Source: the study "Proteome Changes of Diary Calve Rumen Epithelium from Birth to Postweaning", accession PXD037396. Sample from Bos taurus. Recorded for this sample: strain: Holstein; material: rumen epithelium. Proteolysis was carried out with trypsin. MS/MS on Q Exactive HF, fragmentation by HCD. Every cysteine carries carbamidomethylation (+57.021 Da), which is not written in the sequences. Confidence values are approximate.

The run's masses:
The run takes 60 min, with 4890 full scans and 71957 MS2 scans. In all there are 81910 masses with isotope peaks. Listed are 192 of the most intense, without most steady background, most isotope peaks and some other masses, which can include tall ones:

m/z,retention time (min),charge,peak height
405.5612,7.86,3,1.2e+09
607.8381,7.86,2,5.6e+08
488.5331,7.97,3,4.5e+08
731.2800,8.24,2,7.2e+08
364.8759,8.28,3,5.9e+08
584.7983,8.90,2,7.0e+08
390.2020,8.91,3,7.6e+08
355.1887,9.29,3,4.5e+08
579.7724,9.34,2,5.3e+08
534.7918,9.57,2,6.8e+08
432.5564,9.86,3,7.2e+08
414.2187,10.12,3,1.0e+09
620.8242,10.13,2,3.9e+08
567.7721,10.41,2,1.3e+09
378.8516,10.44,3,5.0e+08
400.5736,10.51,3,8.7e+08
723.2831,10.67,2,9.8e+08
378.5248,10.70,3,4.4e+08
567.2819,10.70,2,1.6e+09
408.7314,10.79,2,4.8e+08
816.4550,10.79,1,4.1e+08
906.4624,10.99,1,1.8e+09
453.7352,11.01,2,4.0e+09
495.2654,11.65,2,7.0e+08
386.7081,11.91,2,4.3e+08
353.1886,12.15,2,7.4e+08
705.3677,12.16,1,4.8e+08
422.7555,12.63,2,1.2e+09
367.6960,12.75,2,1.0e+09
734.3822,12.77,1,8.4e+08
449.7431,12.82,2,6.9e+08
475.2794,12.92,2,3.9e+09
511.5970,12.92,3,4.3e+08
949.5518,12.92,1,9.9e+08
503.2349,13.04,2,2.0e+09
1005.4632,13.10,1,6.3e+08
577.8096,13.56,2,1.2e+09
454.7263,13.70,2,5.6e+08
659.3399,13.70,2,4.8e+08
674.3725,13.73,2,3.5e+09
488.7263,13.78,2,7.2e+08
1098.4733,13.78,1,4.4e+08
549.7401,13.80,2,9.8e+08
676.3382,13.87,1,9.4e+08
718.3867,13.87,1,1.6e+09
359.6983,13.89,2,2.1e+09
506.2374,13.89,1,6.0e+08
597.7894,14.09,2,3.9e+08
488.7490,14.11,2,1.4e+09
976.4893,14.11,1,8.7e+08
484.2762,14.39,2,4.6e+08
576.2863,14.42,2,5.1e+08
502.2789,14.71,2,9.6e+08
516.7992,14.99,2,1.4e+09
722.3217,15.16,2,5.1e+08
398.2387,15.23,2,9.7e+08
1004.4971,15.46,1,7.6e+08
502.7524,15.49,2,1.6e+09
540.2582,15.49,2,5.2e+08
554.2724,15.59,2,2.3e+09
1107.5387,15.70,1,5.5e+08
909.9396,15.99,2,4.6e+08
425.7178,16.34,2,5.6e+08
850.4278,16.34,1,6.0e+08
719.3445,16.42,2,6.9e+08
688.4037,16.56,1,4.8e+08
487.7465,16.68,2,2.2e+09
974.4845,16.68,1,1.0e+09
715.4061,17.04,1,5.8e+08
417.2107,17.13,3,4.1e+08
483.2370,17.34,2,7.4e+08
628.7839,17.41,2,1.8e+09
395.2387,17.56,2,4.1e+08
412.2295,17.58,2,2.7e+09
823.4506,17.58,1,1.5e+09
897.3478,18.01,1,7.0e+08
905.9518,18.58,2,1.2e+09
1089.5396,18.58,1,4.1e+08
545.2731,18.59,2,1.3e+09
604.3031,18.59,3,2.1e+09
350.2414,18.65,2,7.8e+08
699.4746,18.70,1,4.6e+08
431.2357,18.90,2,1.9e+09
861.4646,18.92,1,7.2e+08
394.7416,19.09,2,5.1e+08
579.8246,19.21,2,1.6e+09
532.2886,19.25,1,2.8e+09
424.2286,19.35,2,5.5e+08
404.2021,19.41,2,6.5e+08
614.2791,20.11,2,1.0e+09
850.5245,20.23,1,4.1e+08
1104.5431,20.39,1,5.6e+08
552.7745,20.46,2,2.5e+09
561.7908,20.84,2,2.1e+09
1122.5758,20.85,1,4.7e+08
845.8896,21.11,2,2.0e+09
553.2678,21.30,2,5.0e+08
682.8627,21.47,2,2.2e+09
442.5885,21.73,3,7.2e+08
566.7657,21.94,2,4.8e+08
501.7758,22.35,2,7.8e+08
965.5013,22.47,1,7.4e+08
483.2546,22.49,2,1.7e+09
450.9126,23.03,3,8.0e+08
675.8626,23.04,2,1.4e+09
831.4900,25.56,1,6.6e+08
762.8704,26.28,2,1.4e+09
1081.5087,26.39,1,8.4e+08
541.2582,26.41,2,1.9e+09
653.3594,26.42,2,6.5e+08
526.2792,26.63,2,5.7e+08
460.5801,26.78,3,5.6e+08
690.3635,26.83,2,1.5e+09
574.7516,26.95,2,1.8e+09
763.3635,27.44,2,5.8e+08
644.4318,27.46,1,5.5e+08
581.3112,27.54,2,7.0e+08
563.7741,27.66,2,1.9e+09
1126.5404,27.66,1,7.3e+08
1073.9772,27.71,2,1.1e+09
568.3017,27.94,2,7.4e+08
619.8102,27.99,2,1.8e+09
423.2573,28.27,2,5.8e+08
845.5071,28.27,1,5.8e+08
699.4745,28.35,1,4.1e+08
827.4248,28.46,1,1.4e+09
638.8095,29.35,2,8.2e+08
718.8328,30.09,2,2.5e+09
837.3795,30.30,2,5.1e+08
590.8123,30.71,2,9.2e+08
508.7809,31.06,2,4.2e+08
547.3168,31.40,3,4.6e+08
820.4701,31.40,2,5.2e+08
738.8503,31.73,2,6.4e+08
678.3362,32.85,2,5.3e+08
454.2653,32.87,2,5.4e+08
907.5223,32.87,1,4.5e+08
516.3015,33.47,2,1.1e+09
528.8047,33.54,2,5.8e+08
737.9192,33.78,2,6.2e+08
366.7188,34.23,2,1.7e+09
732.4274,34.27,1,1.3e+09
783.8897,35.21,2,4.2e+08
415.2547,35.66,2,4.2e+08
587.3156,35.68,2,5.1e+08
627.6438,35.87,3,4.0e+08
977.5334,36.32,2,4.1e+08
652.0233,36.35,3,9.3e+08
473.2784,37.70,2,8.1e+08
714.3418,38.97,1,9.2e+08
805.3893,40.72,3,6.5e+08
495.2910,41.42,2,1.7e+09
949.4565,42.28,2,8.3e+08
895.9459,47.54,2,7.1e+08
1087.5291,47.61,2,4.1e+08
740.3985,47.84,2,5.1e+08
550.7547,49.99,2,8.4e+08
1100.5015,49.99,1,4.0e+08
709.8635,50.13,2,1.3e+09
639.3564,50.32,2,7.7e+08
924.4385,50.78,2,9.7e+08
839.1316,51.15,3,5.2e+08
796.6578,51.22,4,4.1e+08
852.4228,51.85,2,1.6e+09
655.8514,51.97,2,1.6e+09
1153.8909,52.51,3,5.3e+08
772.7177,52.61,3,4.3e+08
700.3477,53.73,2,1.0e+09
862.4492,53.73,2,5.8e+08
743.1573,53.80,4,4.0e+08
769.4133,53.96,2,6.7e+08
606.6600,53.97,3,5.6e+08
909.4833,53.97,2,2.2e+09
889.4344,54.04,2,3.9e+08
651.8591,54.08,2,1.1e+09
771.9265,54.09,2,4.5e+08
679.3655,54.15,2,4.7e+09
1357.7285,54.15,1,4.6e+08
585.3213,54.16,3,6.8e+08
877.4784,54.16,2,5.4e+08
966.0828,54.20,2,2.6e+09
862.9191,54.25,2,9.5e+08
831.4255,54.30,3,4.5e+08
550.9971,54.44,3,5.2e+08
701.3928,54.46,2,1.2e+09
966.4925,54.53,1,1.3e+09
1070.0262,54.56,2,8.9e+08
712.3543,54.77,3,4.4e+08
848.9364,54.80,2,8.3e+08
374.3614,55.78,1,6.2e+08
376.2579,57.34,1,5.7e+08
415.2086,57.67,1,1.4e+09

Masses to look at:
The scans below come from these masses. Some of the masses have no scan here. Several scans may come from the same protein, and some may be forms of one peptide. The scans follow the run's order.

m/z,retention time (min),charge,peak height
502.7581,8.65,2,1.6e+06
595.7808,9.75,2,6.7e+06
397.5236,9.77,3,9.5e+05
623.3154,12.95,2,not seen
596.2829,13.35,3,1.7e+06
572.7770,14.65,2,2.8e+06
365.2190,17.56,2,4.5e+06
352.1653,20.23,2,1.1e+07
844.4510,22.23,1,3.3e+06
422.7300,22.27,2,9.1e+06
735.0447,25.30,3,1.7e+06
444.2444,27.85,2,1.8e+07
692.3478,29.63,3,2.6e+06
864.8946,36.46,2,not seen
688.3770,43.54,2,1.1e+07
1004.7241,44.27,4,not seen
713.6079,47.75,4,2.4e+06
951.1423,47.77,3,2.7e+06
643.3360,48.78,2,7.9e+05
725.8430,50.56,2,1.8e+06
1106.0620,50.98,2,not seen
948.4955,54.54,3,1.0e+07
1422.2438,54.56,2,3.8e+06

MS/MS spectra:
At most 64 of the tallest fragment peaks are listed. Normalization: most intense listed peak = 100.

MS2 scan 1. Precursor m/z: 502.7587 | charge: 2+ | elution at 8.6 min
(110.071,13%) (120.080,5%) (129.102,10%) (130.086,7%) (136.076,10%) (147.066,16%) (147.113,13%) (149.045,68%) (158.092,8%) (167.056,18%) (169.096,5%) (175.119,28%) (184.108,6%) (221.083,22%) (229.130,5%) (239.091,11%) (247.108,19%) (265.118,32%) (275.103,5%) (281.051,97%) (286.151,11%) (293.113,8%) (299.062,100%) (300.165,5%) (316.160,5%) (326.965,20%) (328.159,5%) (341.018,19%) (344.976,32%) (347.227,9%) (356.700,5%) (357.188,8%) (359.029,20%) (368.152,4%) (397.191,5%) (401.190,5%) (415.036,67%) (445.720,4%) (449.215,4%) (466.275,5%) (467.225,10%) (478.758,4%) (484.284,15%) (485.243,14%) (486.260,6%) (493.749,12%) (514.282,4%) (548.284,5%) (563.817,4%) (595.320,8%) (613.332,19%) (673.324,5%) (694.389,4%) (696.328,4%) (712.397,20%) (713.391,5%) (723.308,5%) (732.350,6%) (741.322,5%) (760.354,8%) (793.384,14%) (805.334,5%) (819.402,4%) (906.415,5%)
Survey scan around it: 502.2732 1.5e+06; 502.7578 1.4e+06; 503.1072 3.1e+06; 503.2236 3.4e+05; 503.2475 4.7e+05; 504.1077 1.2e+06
Sequence: EYVEHTVK 99%
Source protein: DnaJ homolog subfamily C member 8 (DNAJC8, A0AAA9SZA4)
Fragment ions: y1 (147.11); y3 (347.23); y4 (484.28); y5 (613.33); y6 (712.40); y6^2+ (356.70); b2 (293.11); y1-H2O (129.10); y1-NH3 (130.09); y4-H2O (466.28); y5-H2O (595.32); y6-H2O (694.39); b2-H2O (275.10); b6-H2O (741.32); a2 (265.12); prec-H2O^2+ (493.75); internal-EHT (368.15); internal-VEHT (467.23); imm(H) (110.07); imm(Y) (136.08)

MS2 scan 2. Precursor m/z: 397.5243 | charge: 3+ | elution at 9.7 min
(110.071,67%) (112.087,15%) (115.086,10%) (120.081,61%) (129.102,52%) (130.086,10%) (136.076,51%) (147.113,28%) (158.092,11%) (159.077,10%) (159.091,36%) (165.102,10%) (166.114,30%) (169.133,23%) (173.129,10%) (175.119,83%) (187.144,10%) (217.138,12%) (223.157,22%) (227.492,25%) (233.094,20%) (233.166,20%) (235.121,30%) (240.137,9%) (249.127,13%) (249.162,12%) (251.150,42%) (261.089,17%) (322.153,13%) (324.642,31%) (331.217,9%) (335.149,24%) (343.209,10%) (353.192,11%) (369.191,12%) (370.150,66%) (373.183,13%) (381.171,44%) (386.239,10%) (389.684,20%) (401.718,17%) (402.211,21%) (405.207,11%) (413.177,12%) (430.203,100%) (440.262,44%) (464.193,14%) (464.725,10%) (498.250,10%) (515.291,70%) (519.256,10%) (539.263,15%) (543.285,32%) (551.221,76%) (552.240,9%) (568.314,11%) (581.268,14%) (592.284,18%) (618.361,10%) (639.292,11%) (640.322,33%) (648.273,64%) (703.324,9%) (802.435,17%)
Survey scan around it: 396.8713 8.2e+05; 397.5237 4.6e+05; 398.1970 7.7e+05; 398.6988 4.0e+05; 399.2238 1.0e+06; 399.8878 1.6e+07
Sequence: RSEGLPSECR 99%
Source protein: Homeodomain-only protein (HOPX, Q8MJD5)
Fragment ions: y1 (175.12); y2 (335.15); y3 (464.19); y4 (551.22); y5 (648.27); y5^2+ (324.64); b3 (373.18); b4 (430.20); b5 (543.29); y1-NH3 (158.09); b4-NH3 (413.18); a4 (402.21); a5 (515.29); imm(R-NH3) (112.09)
Further peaks fit a co-eluting peptide: LFKPHQPPAR/3 at m/z 397.56, with y3 (343.21); y4 (440.26); y5 (568.31); y7 (802.44)

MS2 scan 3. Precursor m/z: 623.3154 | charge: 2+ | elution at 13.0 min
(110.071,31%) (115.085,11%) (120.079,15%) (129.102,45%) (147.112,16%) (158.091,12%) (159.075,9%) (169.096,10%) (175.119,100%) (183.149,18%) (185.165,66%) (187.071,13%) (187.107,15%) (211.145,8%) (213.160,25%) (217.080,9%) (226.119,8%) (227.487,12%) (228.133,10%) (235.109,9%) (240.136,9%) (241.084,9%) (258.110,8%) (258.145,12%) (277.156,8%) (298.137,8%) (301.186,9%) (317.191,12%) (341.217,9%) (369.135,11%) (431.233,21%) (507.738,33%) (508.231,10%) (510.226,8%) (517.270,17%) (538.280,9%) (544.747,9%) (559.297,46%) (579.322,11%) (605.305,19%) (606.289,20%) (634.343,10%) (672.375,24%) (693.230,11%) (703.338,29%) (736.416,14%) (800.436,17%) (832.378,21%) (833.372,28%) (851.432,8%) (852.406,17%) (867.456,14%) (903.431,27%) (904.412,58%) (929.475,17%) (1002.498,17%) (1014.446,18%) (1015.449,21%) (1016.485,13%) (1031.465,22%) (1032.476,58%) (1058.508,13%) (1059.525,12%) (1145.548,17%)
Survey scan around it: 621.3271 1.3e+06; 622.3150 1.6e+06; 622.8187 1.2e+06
Sequence: VSEEQLQQQR at M+1 99%
Source protein: Serine/threonine-protein kinase MRCK gamma (CDC42BPG, A0A3Q1MA37)
Fragment ions: y1 (175.12); y3 (431.23); y4 (559.30); y5 (672.38); y6 (800.44); y7 (929.48); y8 (1058.51); y9 (1145.55); b2 (187.11); y1-NH3 (158.09); b2-H2O (169.10); b3-H2O (298.14)

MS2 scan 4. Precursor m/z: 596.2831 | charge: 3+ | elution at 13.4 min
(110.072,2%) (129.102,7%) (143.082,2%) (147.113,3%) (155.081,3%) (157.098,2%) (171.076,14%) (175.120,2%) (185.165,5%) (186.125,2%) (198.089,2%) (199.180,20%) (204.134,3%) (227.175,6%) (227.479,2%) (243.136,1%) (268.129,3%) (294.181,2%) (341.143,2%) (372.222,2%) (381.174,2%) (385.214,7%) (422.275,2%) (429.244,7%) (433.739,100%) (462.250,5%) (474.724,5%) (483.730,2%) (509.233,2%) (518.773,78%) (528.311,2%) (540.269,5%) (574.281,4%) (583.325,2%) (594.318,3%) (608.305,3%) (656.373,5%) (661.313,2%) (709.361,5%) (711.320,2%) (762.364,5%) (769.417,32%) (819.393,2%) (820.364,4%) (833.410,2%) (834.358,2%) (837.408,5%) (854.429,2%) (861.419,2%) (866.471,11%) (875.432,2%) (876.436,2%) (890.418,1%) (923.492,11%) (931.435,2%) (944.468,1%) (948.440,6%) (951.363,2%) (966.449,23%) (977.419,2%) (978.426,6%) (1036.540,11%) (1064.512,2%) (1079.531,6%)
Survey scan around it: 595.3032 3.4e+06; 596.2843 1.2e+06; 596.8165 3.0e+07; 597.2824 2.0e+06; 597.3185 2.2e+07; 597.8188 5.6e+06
Sequence: none found

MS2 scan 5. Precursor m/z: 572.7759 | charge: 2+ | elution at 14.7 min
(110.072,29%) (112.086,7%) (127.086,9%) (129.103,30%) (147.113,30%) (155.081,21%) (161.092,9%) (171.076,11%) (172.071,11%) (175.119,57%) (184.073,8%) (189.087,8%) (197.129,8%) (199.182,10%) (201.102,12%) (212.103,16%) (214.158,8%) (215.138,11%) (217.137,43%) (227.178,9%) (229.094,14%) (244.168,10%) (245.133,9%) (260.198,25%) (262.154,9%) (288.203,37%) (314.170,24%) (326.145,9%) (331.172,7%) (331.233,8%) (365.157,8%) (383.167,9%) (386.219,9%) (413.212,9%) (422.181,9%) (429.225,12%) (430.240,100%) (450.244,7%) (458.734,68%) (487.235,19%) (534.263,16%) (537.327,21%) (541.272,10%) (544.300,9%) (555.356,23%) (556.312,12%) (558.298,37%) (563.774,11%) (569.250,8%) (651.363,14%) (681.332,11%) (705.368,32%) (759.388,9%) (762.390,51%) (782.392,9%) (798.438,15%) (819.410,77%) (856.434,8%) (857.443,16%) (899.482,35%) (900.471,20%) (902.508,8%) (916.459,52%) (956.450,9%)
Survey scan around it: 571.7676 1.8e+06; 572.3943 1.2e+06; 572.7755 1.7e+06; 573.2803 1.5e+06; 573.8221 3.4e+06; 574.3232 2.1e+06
Sequence: GGGGPGGFQPASR 99%
Source protein: Purine rich element binding protein B (PURB, A0A3Q1MCZ1)
Fragment ions: y1 (175.12); y2 (262.15); y4 (430.24); y5 (558.30); y6 (705.37); y7 (762.39); y8 (819.41); y9 (916.46); y9^2+ (458.73); b3 (172.07); b4 (229.09); b5 (326.15); b6 (383.17); y4-NH3 (413.21); y5-NH3 (541.27); y10-NH3 (956.45); b6-H2O (365.16); b7-H2O (422.18); b8-H2O (569.25); prec-H2O^2+ (563.77); internal-GP-CO (127.09); internal-GP (155.08); internal-GGP (212.10); imm(R-NH3) (112.09)

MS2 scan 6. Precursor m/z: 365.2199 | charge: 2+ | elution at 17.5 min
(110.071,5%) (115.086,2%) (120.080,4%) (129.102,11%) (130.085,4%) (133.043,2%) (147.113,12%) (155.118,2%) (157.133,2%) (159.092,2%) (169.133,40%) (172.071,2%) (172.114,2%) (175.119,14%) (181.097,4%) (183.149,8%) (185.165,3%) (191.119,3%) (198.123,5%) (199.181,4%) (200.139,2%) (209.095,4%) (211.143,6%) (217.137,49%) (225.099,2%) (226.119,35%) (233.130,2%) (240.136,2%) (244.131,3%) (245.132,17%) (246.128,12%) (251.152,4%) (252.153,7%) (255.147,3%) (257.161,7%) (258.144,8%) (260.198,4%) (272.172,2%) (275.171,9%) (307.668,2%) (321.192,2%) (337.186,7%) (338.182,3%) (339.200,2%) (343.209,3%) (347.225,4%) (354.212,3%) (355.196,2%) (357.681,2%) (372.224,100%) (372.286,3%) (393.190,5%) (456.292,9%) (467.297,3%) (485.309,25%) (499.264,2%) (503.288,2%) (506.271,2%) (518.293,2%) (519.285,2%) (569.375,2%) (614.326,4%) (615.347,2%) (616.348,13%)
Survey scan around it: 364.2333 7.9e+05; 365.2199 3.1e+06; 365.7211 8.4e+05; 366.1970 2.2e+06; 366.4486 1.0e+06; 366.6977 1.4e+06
Sequence: IMIPAGK 99%
Source protein: Far upstream element-binding protein 2 (KHSRP, A0A3Q1NE05)
Fragment ions: y1 (147.11); y3 (275.17); y4 (372.22); y5 (485.31); y6 (616.35); b2 (245.13); y1-H2O (129.10); y1-NH3 (130.09); y3-H2O (257.16); y3-NH3 (258.14); y4-H2O (354.21); y4-NH3 (355.20); a2 (217.14); internal-IP-CO (183.15); internal-IP (211.14); internal-PAG (226.12); internal-IPAG (339.20)

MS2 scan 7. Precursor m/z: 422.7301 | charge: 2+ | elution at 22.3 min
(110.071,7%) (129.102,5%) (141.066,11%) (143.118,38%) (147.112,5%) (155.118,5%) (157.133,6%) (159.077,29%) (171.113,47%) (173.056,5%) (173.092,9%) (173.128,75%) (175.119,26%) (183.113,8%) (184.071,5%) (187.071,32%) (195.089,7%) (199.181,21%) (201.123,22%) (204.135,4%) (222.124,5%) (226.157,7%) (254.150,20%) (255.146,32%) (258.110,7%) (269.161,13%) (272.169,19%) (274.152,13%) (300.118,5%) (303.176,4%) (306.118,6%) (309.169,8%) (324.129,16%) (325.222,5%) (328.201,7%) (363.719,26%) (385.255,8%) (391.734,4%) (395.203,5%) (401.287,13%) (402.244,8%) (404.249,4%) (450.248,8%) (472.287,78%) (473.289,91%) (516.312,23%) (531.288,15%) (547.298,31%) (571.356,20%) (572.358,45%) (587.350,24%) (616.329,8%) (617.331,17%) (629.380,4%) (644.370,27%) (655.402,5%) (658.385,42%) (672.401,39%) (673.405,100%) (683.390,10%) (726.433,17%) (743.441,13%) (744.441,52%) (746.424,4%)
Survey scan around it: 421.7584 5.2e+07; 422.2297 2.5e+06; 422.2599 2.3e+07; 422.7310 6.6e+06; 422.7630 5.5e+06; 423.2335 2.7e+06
Sequence: GEAADLLR 99%
Source protein: Caveolae associated protein 1 (CAVIN1, E1BNE7)
Fragment ions: y1 (175.12); y3 (401.29); y4 (516.31); y5 (587.35); y6 (658.39); b2 (187.07); b3 (258.11); a2 (159.08)
Further peaks fit a co-eluting peptide: VATVSLPR/2 at m/z 421.76, with b2 (171.11); y2 (272.17); y3 (385.26); y4 (472.29); y5 (571.36); y6 (672.40); y7 (743.44)

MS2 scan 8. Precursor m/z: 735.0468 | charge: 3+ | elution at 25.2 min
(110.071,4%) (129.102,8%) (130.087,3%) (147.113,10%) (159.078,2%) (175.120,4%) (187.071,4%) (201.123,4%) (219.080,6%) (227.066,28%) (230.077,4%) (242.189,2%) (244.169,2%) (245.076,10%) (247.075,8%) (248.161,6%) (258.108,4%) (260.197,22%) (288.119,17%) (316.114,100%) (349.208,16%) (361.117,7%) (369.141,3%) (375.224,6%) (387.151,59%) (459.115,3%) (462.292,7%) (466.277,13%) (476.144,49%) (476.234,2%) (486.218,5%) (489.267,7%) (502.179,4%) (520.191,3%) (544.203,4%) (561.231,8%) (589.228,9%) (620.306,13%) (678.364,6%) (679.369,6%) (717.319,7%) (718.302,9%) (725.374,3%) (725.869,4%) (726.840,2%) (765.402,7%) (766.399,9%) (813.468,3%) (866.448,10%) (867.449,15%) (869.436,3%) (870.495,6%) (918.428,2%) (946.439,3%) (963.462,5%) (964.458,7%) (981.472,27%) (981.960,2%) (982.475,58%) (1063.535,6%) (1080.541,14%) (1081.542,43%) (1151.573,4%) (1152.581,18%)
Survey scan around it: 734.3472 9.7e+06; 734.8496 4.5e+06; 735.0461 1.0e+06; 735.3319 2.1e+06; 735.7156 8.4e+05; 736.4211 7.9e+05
Sequence: KLASQGDSMSSQLGPIHPPPR 90%
Source protein: Far upstream element-binding protein 2 (KHSRP, A0A3Q1NE05)
Fragment ions: y1 (175.12); y4 (466.28); y7 (813.47); y8 (870.50); y19^2+ (981.47); b2 (242.19); b9 (918.43); b17^2+ (869.44); imm(H) (110.07)

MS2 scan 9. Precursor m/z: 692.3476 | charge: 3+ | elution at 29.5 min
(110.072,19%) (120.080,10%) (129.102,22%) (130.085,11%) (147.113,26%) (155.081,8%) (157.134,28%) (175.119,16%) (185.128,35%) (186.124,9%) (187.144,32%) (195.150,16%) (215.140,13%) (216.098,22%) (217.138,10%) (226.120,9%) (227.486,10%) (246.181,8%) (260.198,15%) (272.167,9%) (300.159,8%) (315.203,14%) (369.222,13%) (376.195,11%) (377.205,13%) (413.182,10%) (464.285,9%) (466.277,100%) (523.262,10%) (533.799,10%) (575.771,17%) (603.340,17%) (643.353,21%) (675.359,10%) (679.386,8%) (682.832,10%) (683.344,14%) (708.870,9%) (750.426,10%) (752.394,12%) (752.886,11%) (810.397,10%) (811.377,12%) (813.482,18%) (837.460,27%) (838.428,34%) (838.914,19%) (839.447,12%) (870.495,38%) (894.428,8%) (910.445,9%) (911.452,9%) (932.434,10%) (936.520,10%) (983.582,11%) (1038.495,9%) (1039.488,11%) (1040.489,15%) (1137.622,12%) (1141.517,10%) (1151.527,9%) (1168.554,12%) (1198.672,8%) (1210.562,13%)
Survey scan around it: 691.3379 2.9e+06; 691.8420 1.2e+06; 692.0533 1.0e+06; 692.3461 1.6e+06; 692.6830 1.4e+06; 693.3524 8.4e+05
Against scan 8, the neutral mass is about 128.10 Da lighter. Recurring here: scan 8's y1, y4, y7 and y8.
Sequence: LASQGDSMSSQLGPIHPPPR 99%
Source protein: Far upstream element-binding protein 2 (KHSRP, A0A3Q1NE05)
Fragment ions: y1 (175.12); y2 (272.17); y3 (369.22); y4 (466.28); y5 (603.34); y7 (813.48); y8 (870.50); y9 (983.58); y11 (1198.67); y12^2+ (643.35); y13^2+ (708.87); y14^2+ (752.39); y16^2+ (838.43); b2 (185.13); a2 (157.13); imm(H) (110.07)

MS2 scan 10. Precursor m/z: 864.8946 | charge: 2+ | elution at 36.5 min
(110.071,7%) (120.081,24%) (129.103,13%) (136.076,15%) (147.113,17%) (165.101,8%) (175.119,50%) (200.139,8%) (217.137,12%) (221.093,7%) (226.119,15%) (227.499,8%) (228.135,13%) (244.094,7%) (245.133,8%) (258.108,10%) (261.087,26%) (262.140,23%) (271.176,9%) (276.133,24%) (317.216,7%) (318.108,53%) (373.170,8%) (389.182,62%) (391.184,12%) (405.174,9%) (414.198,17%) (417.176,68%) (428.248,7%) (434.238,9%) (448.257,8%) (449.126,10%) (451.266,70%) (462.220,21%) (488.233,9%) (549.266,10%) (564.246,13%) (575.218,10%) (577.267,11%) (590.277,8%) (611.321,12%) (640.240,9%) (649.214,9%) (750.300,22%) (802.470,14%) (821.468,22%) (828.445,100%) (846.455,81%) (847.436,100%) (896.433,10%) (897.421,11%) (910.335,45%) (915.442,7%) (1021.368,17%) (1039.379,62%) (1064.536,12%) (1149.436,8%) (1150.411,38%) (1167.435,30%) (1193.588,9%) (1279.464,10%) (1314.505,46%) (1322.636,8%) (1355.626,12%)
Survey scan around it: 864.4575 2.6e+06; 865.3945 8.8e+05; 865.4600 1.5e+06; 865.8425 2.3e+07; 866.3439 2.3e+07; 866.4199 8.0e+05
Sequence: YGGEEEDQPIYMAVK 90%
Source protein: Neudesin (NENF, Q1JQA5)
Fragment ions: y1 (147.11); y3 (317.22); y4 (448.26); y5 (611.32); y7 (821.47); y9 (1064.54); y10 (1193.59); y11 (1322.64); b2 (221.09); y1-H2O (129.10); imm(Y) (136.08)

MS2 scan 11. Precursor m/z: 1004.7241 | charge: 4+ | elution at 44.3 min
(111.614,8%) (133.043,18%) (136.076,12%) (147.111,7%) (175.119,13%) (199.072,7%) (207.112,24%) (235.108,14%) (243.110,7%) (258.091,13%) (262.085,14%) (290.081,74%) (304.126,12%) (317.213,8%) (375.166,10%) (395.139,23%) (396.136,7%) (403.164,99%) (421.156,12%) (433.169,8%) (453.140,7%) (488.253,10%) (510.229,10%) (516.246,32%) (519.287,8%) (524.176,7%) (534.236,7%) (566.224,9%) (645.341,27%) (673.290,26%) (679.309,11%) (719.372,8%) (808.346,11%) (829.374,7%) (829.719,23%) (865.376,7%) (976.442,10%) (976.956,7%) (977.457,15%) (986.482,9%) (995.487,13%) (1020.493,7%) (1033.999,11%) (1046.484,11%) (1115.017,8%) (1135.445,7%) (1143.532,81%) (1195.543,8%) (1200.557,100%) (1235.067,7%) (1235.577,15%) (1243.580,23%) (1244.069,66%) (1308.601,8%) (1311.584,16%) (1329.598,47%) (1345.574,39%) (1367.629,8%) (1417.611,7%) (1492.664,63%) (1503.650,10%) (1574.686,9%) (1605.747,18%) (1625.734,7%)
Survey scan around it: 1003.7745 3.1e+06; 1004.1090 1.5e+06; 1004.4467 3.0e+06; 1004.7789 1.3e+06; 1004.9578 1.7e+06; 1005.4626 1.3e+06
Sequence: EVGGQGAGSAGGLEPVHPASLPDSSLAASAPLCCTLCHER 60%; or something unlisted 40%
Source protein: Interferon regulatory factor 2 binding protein 2 (IRF2BP2, G3MXD0), if the peptide is right
Fragment ions: y1 (175.12); y8 (1135.45); y10 (1345.57); y10^2+ (673.29); y12 (1503.65); y13 (1574.69); b6-H2O (510.23); b23-NH3^2+ (1034.00); imm(C(cam)) (133.04)

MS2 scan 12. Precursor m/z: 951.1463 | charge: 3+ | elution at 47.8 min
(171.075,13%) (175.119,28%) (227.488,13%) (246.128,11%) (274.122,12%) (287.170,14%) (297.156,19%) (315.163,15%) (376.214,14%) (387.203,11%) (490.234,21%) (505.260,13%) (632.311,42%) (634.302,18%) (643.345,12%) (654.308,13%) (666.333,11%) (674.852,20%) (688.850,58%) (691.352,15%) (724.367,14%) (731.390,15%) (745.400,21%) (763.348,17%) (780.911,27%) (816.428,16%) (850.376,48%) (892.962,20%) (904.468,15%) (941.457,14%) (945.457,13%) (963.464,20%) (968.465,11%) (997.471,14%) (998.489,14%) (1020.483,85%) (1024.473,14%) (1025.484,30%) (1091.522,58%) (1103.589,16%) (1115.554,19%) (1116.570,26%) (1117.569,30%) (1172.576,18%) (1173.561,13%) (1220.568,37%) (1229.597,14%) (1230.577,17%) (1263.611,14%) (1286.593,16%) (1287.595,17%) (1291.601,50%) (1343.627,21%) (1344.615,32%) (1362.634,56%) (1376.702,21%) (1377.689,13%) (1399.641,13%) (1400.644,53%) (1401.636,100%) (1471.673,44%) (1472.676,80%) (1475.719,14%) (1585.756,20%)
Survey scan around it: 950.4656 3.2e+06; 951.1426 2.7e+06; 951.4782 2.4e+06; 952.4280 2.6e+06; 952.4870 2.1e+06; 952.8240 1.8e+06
Sequence: VNKHPDPTTLCLIAAEAGLSEEETQK 99%
Source protein: Homeodomain-only protein (HOPX, Q8MJD5)
Fragment ions: y3 (376.21); y4 (505.26); y5 (634.30); y6 (763.35); y7 (850.38); y8 (963.46); y9 (1020.48); y10 (1091.52); y11 (1220.57); y12 (1291.60); y13 (1362.63); y14 (1475.72); b6 (691.35); b10 (1103.59); b11 (1263.61); b11^2+ (632.31); b12 (1376.70); b12^2+ (688.85); b13^2+ (745.40); b14^2+ (780.91); b15^2+ (816.43); y13-H2O (1344.62); b23-H2O^2+ (1229.60); prec-NH3^3+ (945.46); internal-LC-CO (246.13); internal-LC (274.12); internal-LCL (387.20)

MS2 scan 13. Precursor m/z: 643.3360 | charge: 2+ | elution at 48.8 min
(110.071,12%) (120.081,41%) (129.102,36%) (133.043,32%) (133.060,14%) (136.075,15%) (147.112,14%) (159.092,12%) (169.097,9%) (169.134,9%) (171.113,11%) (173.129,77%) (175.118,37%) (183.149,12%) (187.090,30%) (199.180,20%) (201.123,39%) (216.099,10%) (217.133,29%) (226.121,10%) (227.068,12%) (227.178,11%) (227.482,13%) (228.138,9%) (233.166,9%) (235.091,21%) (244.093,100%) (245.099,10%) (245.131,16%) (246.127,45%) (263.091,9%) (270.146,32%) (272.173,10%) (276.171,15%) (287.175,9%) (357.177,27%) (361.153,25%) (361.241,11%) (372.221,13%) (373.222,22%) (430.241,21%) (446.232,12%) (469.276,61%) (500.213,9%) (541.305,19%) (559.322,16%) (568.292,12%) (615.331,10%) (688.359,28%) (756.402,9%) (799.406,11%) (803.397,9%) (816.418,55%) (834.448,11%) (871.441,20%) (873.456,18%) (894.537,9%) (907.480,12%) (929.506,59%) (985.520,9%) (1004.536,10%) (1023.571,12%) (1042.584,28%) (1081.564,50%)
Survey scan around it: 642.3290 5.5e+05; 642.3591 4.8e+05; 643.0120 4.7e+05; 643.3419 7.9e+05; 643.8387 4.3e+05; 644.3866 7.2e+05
Sequence: DQLLQELAEAR 90%
Source protein: Serine/threonine-protein kinase MRCK gamma (CDC42BPG, A0A3Q1MA37)
Fragment ions: y1 (175.12); y4 (446.23); y5 (559.32); y6 (688.36); y7 (816.42); y8 (929.51); y9 (1042.58); b2 (244.09); b3 (357.18); y5-H2O (541.31); y7-NH3 (799.41); b2-NH3 (227.07); a2 (216.10)

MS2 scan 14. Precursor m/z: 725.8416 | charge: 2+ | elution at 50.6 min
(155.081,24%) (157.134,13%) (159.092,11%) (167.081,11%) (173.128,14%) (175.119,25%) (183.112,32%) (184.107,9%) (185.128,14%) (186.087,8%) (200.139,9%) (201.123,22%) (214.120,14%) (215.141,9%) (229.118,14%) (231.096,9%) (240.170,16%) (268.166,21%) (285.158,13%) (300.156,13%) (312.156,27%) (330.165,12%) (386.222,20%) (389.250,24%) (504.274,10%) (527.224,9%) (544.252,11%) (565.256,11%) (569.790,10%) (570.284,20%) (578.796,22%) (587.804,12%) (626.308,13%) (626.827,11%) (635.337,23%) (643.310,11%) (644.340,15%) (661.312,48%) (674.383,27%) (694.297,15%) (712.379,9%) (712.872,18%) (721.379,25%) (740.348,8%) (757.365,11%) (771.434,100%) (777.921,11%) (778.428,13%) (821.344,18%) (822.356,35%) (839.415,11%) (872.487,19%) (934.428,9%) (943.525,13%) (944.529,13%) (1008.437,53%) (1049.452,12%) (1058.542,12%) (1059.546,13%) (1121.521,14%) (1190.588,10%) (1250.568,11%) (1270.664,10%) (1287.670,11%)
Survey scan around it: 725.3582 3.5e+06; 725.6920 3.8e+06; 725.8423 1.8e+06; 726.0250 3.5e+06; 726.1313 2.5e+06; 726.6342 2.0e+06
Sequence: VTEIWQEMMQR 99%
Source protein: Superoxide dismutase [Cu-Zn] (SOD3, A0AAA9TFG3)
Fragment ions: y1 (175.12); y4 (565.26); y5 (694.30); y6 (822.36); y7 (1008.44); y8 (1121.52); y9 (1250.57); b2 (201.12); b3 (330.17); b2-H2O (183.11); b3-H2O (312.16); a2 (173.13); imm(W) (159.09)
Further peaks fit a co-eluting peptide: QVASHVGLHSASIPGILALDLCPSDTNK/4 at m/z 725.88, with y6 (661.31); y7 (821.34); y8 (934.43); y9 (1049.45); b13 (1287.67)

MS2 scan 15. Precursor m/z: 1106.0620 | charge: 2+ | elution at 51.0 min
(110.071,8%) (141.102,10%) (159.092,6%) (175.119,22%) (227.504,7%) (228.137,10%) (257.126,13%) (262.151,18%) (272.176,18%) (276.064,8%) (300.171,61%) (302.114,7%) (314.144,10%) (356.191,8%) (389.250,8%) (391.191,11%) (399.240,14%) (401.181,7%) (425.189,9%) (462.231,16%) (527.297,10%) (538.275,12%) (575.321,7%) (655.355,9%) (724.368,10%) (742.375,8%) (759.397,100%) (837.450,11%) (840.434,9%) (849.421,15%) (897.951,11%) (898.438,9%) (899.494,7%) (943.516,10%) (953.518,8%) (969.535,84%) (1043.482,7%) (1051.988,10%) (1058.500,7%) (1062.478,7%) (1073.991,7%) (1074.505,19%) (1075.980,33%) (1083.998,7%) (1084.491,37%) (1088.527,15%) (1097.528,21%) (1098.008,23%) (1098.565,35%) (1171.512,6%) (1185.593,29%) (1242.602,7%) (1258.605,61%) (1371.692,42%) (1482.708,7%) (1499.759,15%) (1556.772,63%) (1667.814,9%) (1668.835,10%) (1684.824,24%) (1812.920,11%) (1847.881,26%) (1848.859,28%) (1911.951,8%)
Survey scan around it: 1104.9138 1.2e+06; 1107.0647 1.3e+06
Sequence: LWVQQGQLCEPLPSLAESR 99%
Source protein: Nicotinate phosphoribosyltransferase (NAPRT, A5PK51)
Fragment ions: y1 (175.12); y2 (262.15); y3 (391.19); y4 (462.23); y5 (575.32); y7 (759.40); y9 (969.54); y10 (1098.57); y11 (1258.61); y12 (1371.69); y13 (1499.76); y14 (1556.77); y15 (1684.82); y17 (1911.95); b2 (300.17); b3 (399.24); b4 (527.30); b5 (655.36); b7 (840.43); b8 (953.52); b10 (1242.60); y7-NH3 (742.38); y13-NH3 (1482.71); y15-NH3 (1667.81); y16-H2O^2+ (897.95); y16-NH3^2+ (898.44); a2 (272.18); internal-QQ (257.13); internal-QQG (314.14); internal-VQQ (356.19); imm(W) (159.09)

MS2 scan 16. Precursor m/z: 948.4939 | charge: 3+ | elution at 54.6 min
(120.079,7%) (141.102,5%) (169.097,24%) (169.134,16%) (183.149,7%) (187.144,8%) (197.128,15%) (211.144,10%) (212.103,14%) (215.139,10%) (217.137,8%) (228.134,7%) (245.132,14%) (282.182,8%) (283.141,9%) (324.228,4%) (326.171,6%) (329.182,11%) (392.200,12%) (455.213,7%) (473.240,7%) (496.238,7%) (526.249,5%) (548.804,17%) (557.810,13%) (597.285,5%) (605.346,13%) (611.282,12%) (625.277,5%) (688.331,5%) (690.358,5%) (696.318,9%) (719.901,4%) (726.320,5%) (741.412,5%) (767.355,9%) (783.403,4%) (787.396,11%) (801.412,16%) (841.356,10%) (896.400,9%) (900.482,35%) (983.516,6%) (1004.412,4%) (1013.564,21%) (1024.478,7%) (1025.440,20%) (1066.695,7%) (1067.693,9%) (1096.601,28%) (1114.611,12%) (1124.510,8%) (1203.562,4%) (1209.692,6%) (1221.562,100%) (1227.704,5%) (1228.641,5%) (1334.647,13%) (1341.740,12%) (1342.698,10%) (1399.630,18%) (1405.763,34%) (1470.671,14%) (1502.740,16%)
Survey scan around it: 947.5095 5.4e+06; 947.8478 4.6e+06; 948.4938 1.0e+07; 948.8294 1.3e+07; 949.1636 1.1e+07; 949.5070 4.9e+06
Sequence: LPIFDSQVITINPALPVEEAAEDYAK 99%
Source protein: 6-phosphogluconolactonase (PGLS, Q2TBQ8)
Fragment ions: y4 (496.24); y5 (625.28); y6 (696.32); y7 (767.36); y8 (896.40); y9 (1025.44); y10 (1124.51); y11 (1221.56); y11^2+ (611.28); y12 (1334.65); y14 (1502.74); b2 (211.14); b3 (324.23); b7 (801.41); b8 (900.48); b9 (1013.56); b10 (1114.61); b11 (1227.70); b12 (1341.74); y11-H2O (1203.56); b7-H2O (783.40); b10-H2O (1096.60); b11-H2O (1209.69); a2 (183.15); internal-PA-CO (141.10); internal-PA (169.10); internal-PV-CO (169.13); internal-IT-CO (187.14); internal-PV (197.13); internal-NP (212.10); internal-IT (215.14); internal-QV (228.13); internal-PAL (282.18); internal-NPA (283.14); internal-PVE (326.17); internal-TIN (329.18); internal-PVEE (455.21); internal-PIFD (473.24); internal-PVEEA (526.25); internal-PVEEAA (597.29); internal-PIFDSQ (688.33); imm(F) (120.08)

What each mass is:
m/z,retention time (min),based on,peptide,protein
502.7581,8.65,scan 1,EYVEHTVK,DNAJC8
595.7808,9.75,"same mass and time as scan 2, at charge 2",RSEGLPSECR,HOPX
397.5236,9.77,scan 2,RSEGLPSECR,HOPX
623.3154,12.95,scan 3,VSEEQLQQQR at M+1,CDC42BPG
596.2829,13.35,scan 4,no label,-
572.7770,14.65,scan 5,GGGGPGGFQPASR,PURB
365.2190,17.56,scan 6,IMIPAGK,KHSRP
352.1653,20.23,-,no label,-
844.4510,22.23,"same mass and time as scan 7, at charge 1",GEAADLLR,CAVIN1
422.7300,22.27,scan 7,GEAADLLR,CAVIN1
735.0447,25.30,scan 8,KLASQGDSMSSQLGPIHPPPR,KHSRP
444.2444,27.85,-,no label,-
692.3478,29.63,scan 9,LASQGDSMSSQLGPIHPPPR,KHSRP
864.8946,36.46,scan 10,YGGEEEDQPIYMAVK,NENF
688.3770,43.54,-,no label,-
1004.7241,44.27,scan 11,EVGGQGAGSAGGLEPVHPASLPDSSLAASAPLCCTLCHER (uncertain),"IRF2BP2, if the peptide is right"
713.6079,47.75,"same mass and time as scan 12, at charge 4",VNKHPDPTTLCLIAAEAGLSEEETQK,HOPX
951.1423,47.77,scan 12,VNKHPDPTTLCLIAAEAGLSEEETQK,HOPX
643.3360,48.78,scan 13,DQLLQELAEAR,CDC42BPG
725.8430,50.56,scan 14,VTEIWQEMMQR,SOD3
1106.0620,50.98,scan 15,LWVQQGQLCEPLPSLAESR,NAPRT
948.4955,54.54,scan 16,LPIFDSQVITINPALPVEEAAEDYAK,PGLS
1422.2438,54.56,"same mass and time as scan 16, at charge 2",LPIFDSQVITINPALPVEEAAEDYAK,PGLS

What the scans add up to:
- Scans 2 and 12: 2 peptides of Homeodomain-only protein (HOPX, Q8MJD5). These scans cover residues 24-49 and 60-69 of its 73 residues.
- Scans 3 and 13: 2 peptides of Serine/threonine-protein kinase MRCK gamma (CDC42BPG, A0A3Q1MA37). These scans cover residues 487-497 and 1423-1432 of its 1561 residues.
- Scans 6, 8 and 9: 3 peptides of Far upstream element-binding protein 2 (KHSRP, A0A3Q1NE05). These scans cover residues 125-145 and 241-247 of its 714 residues.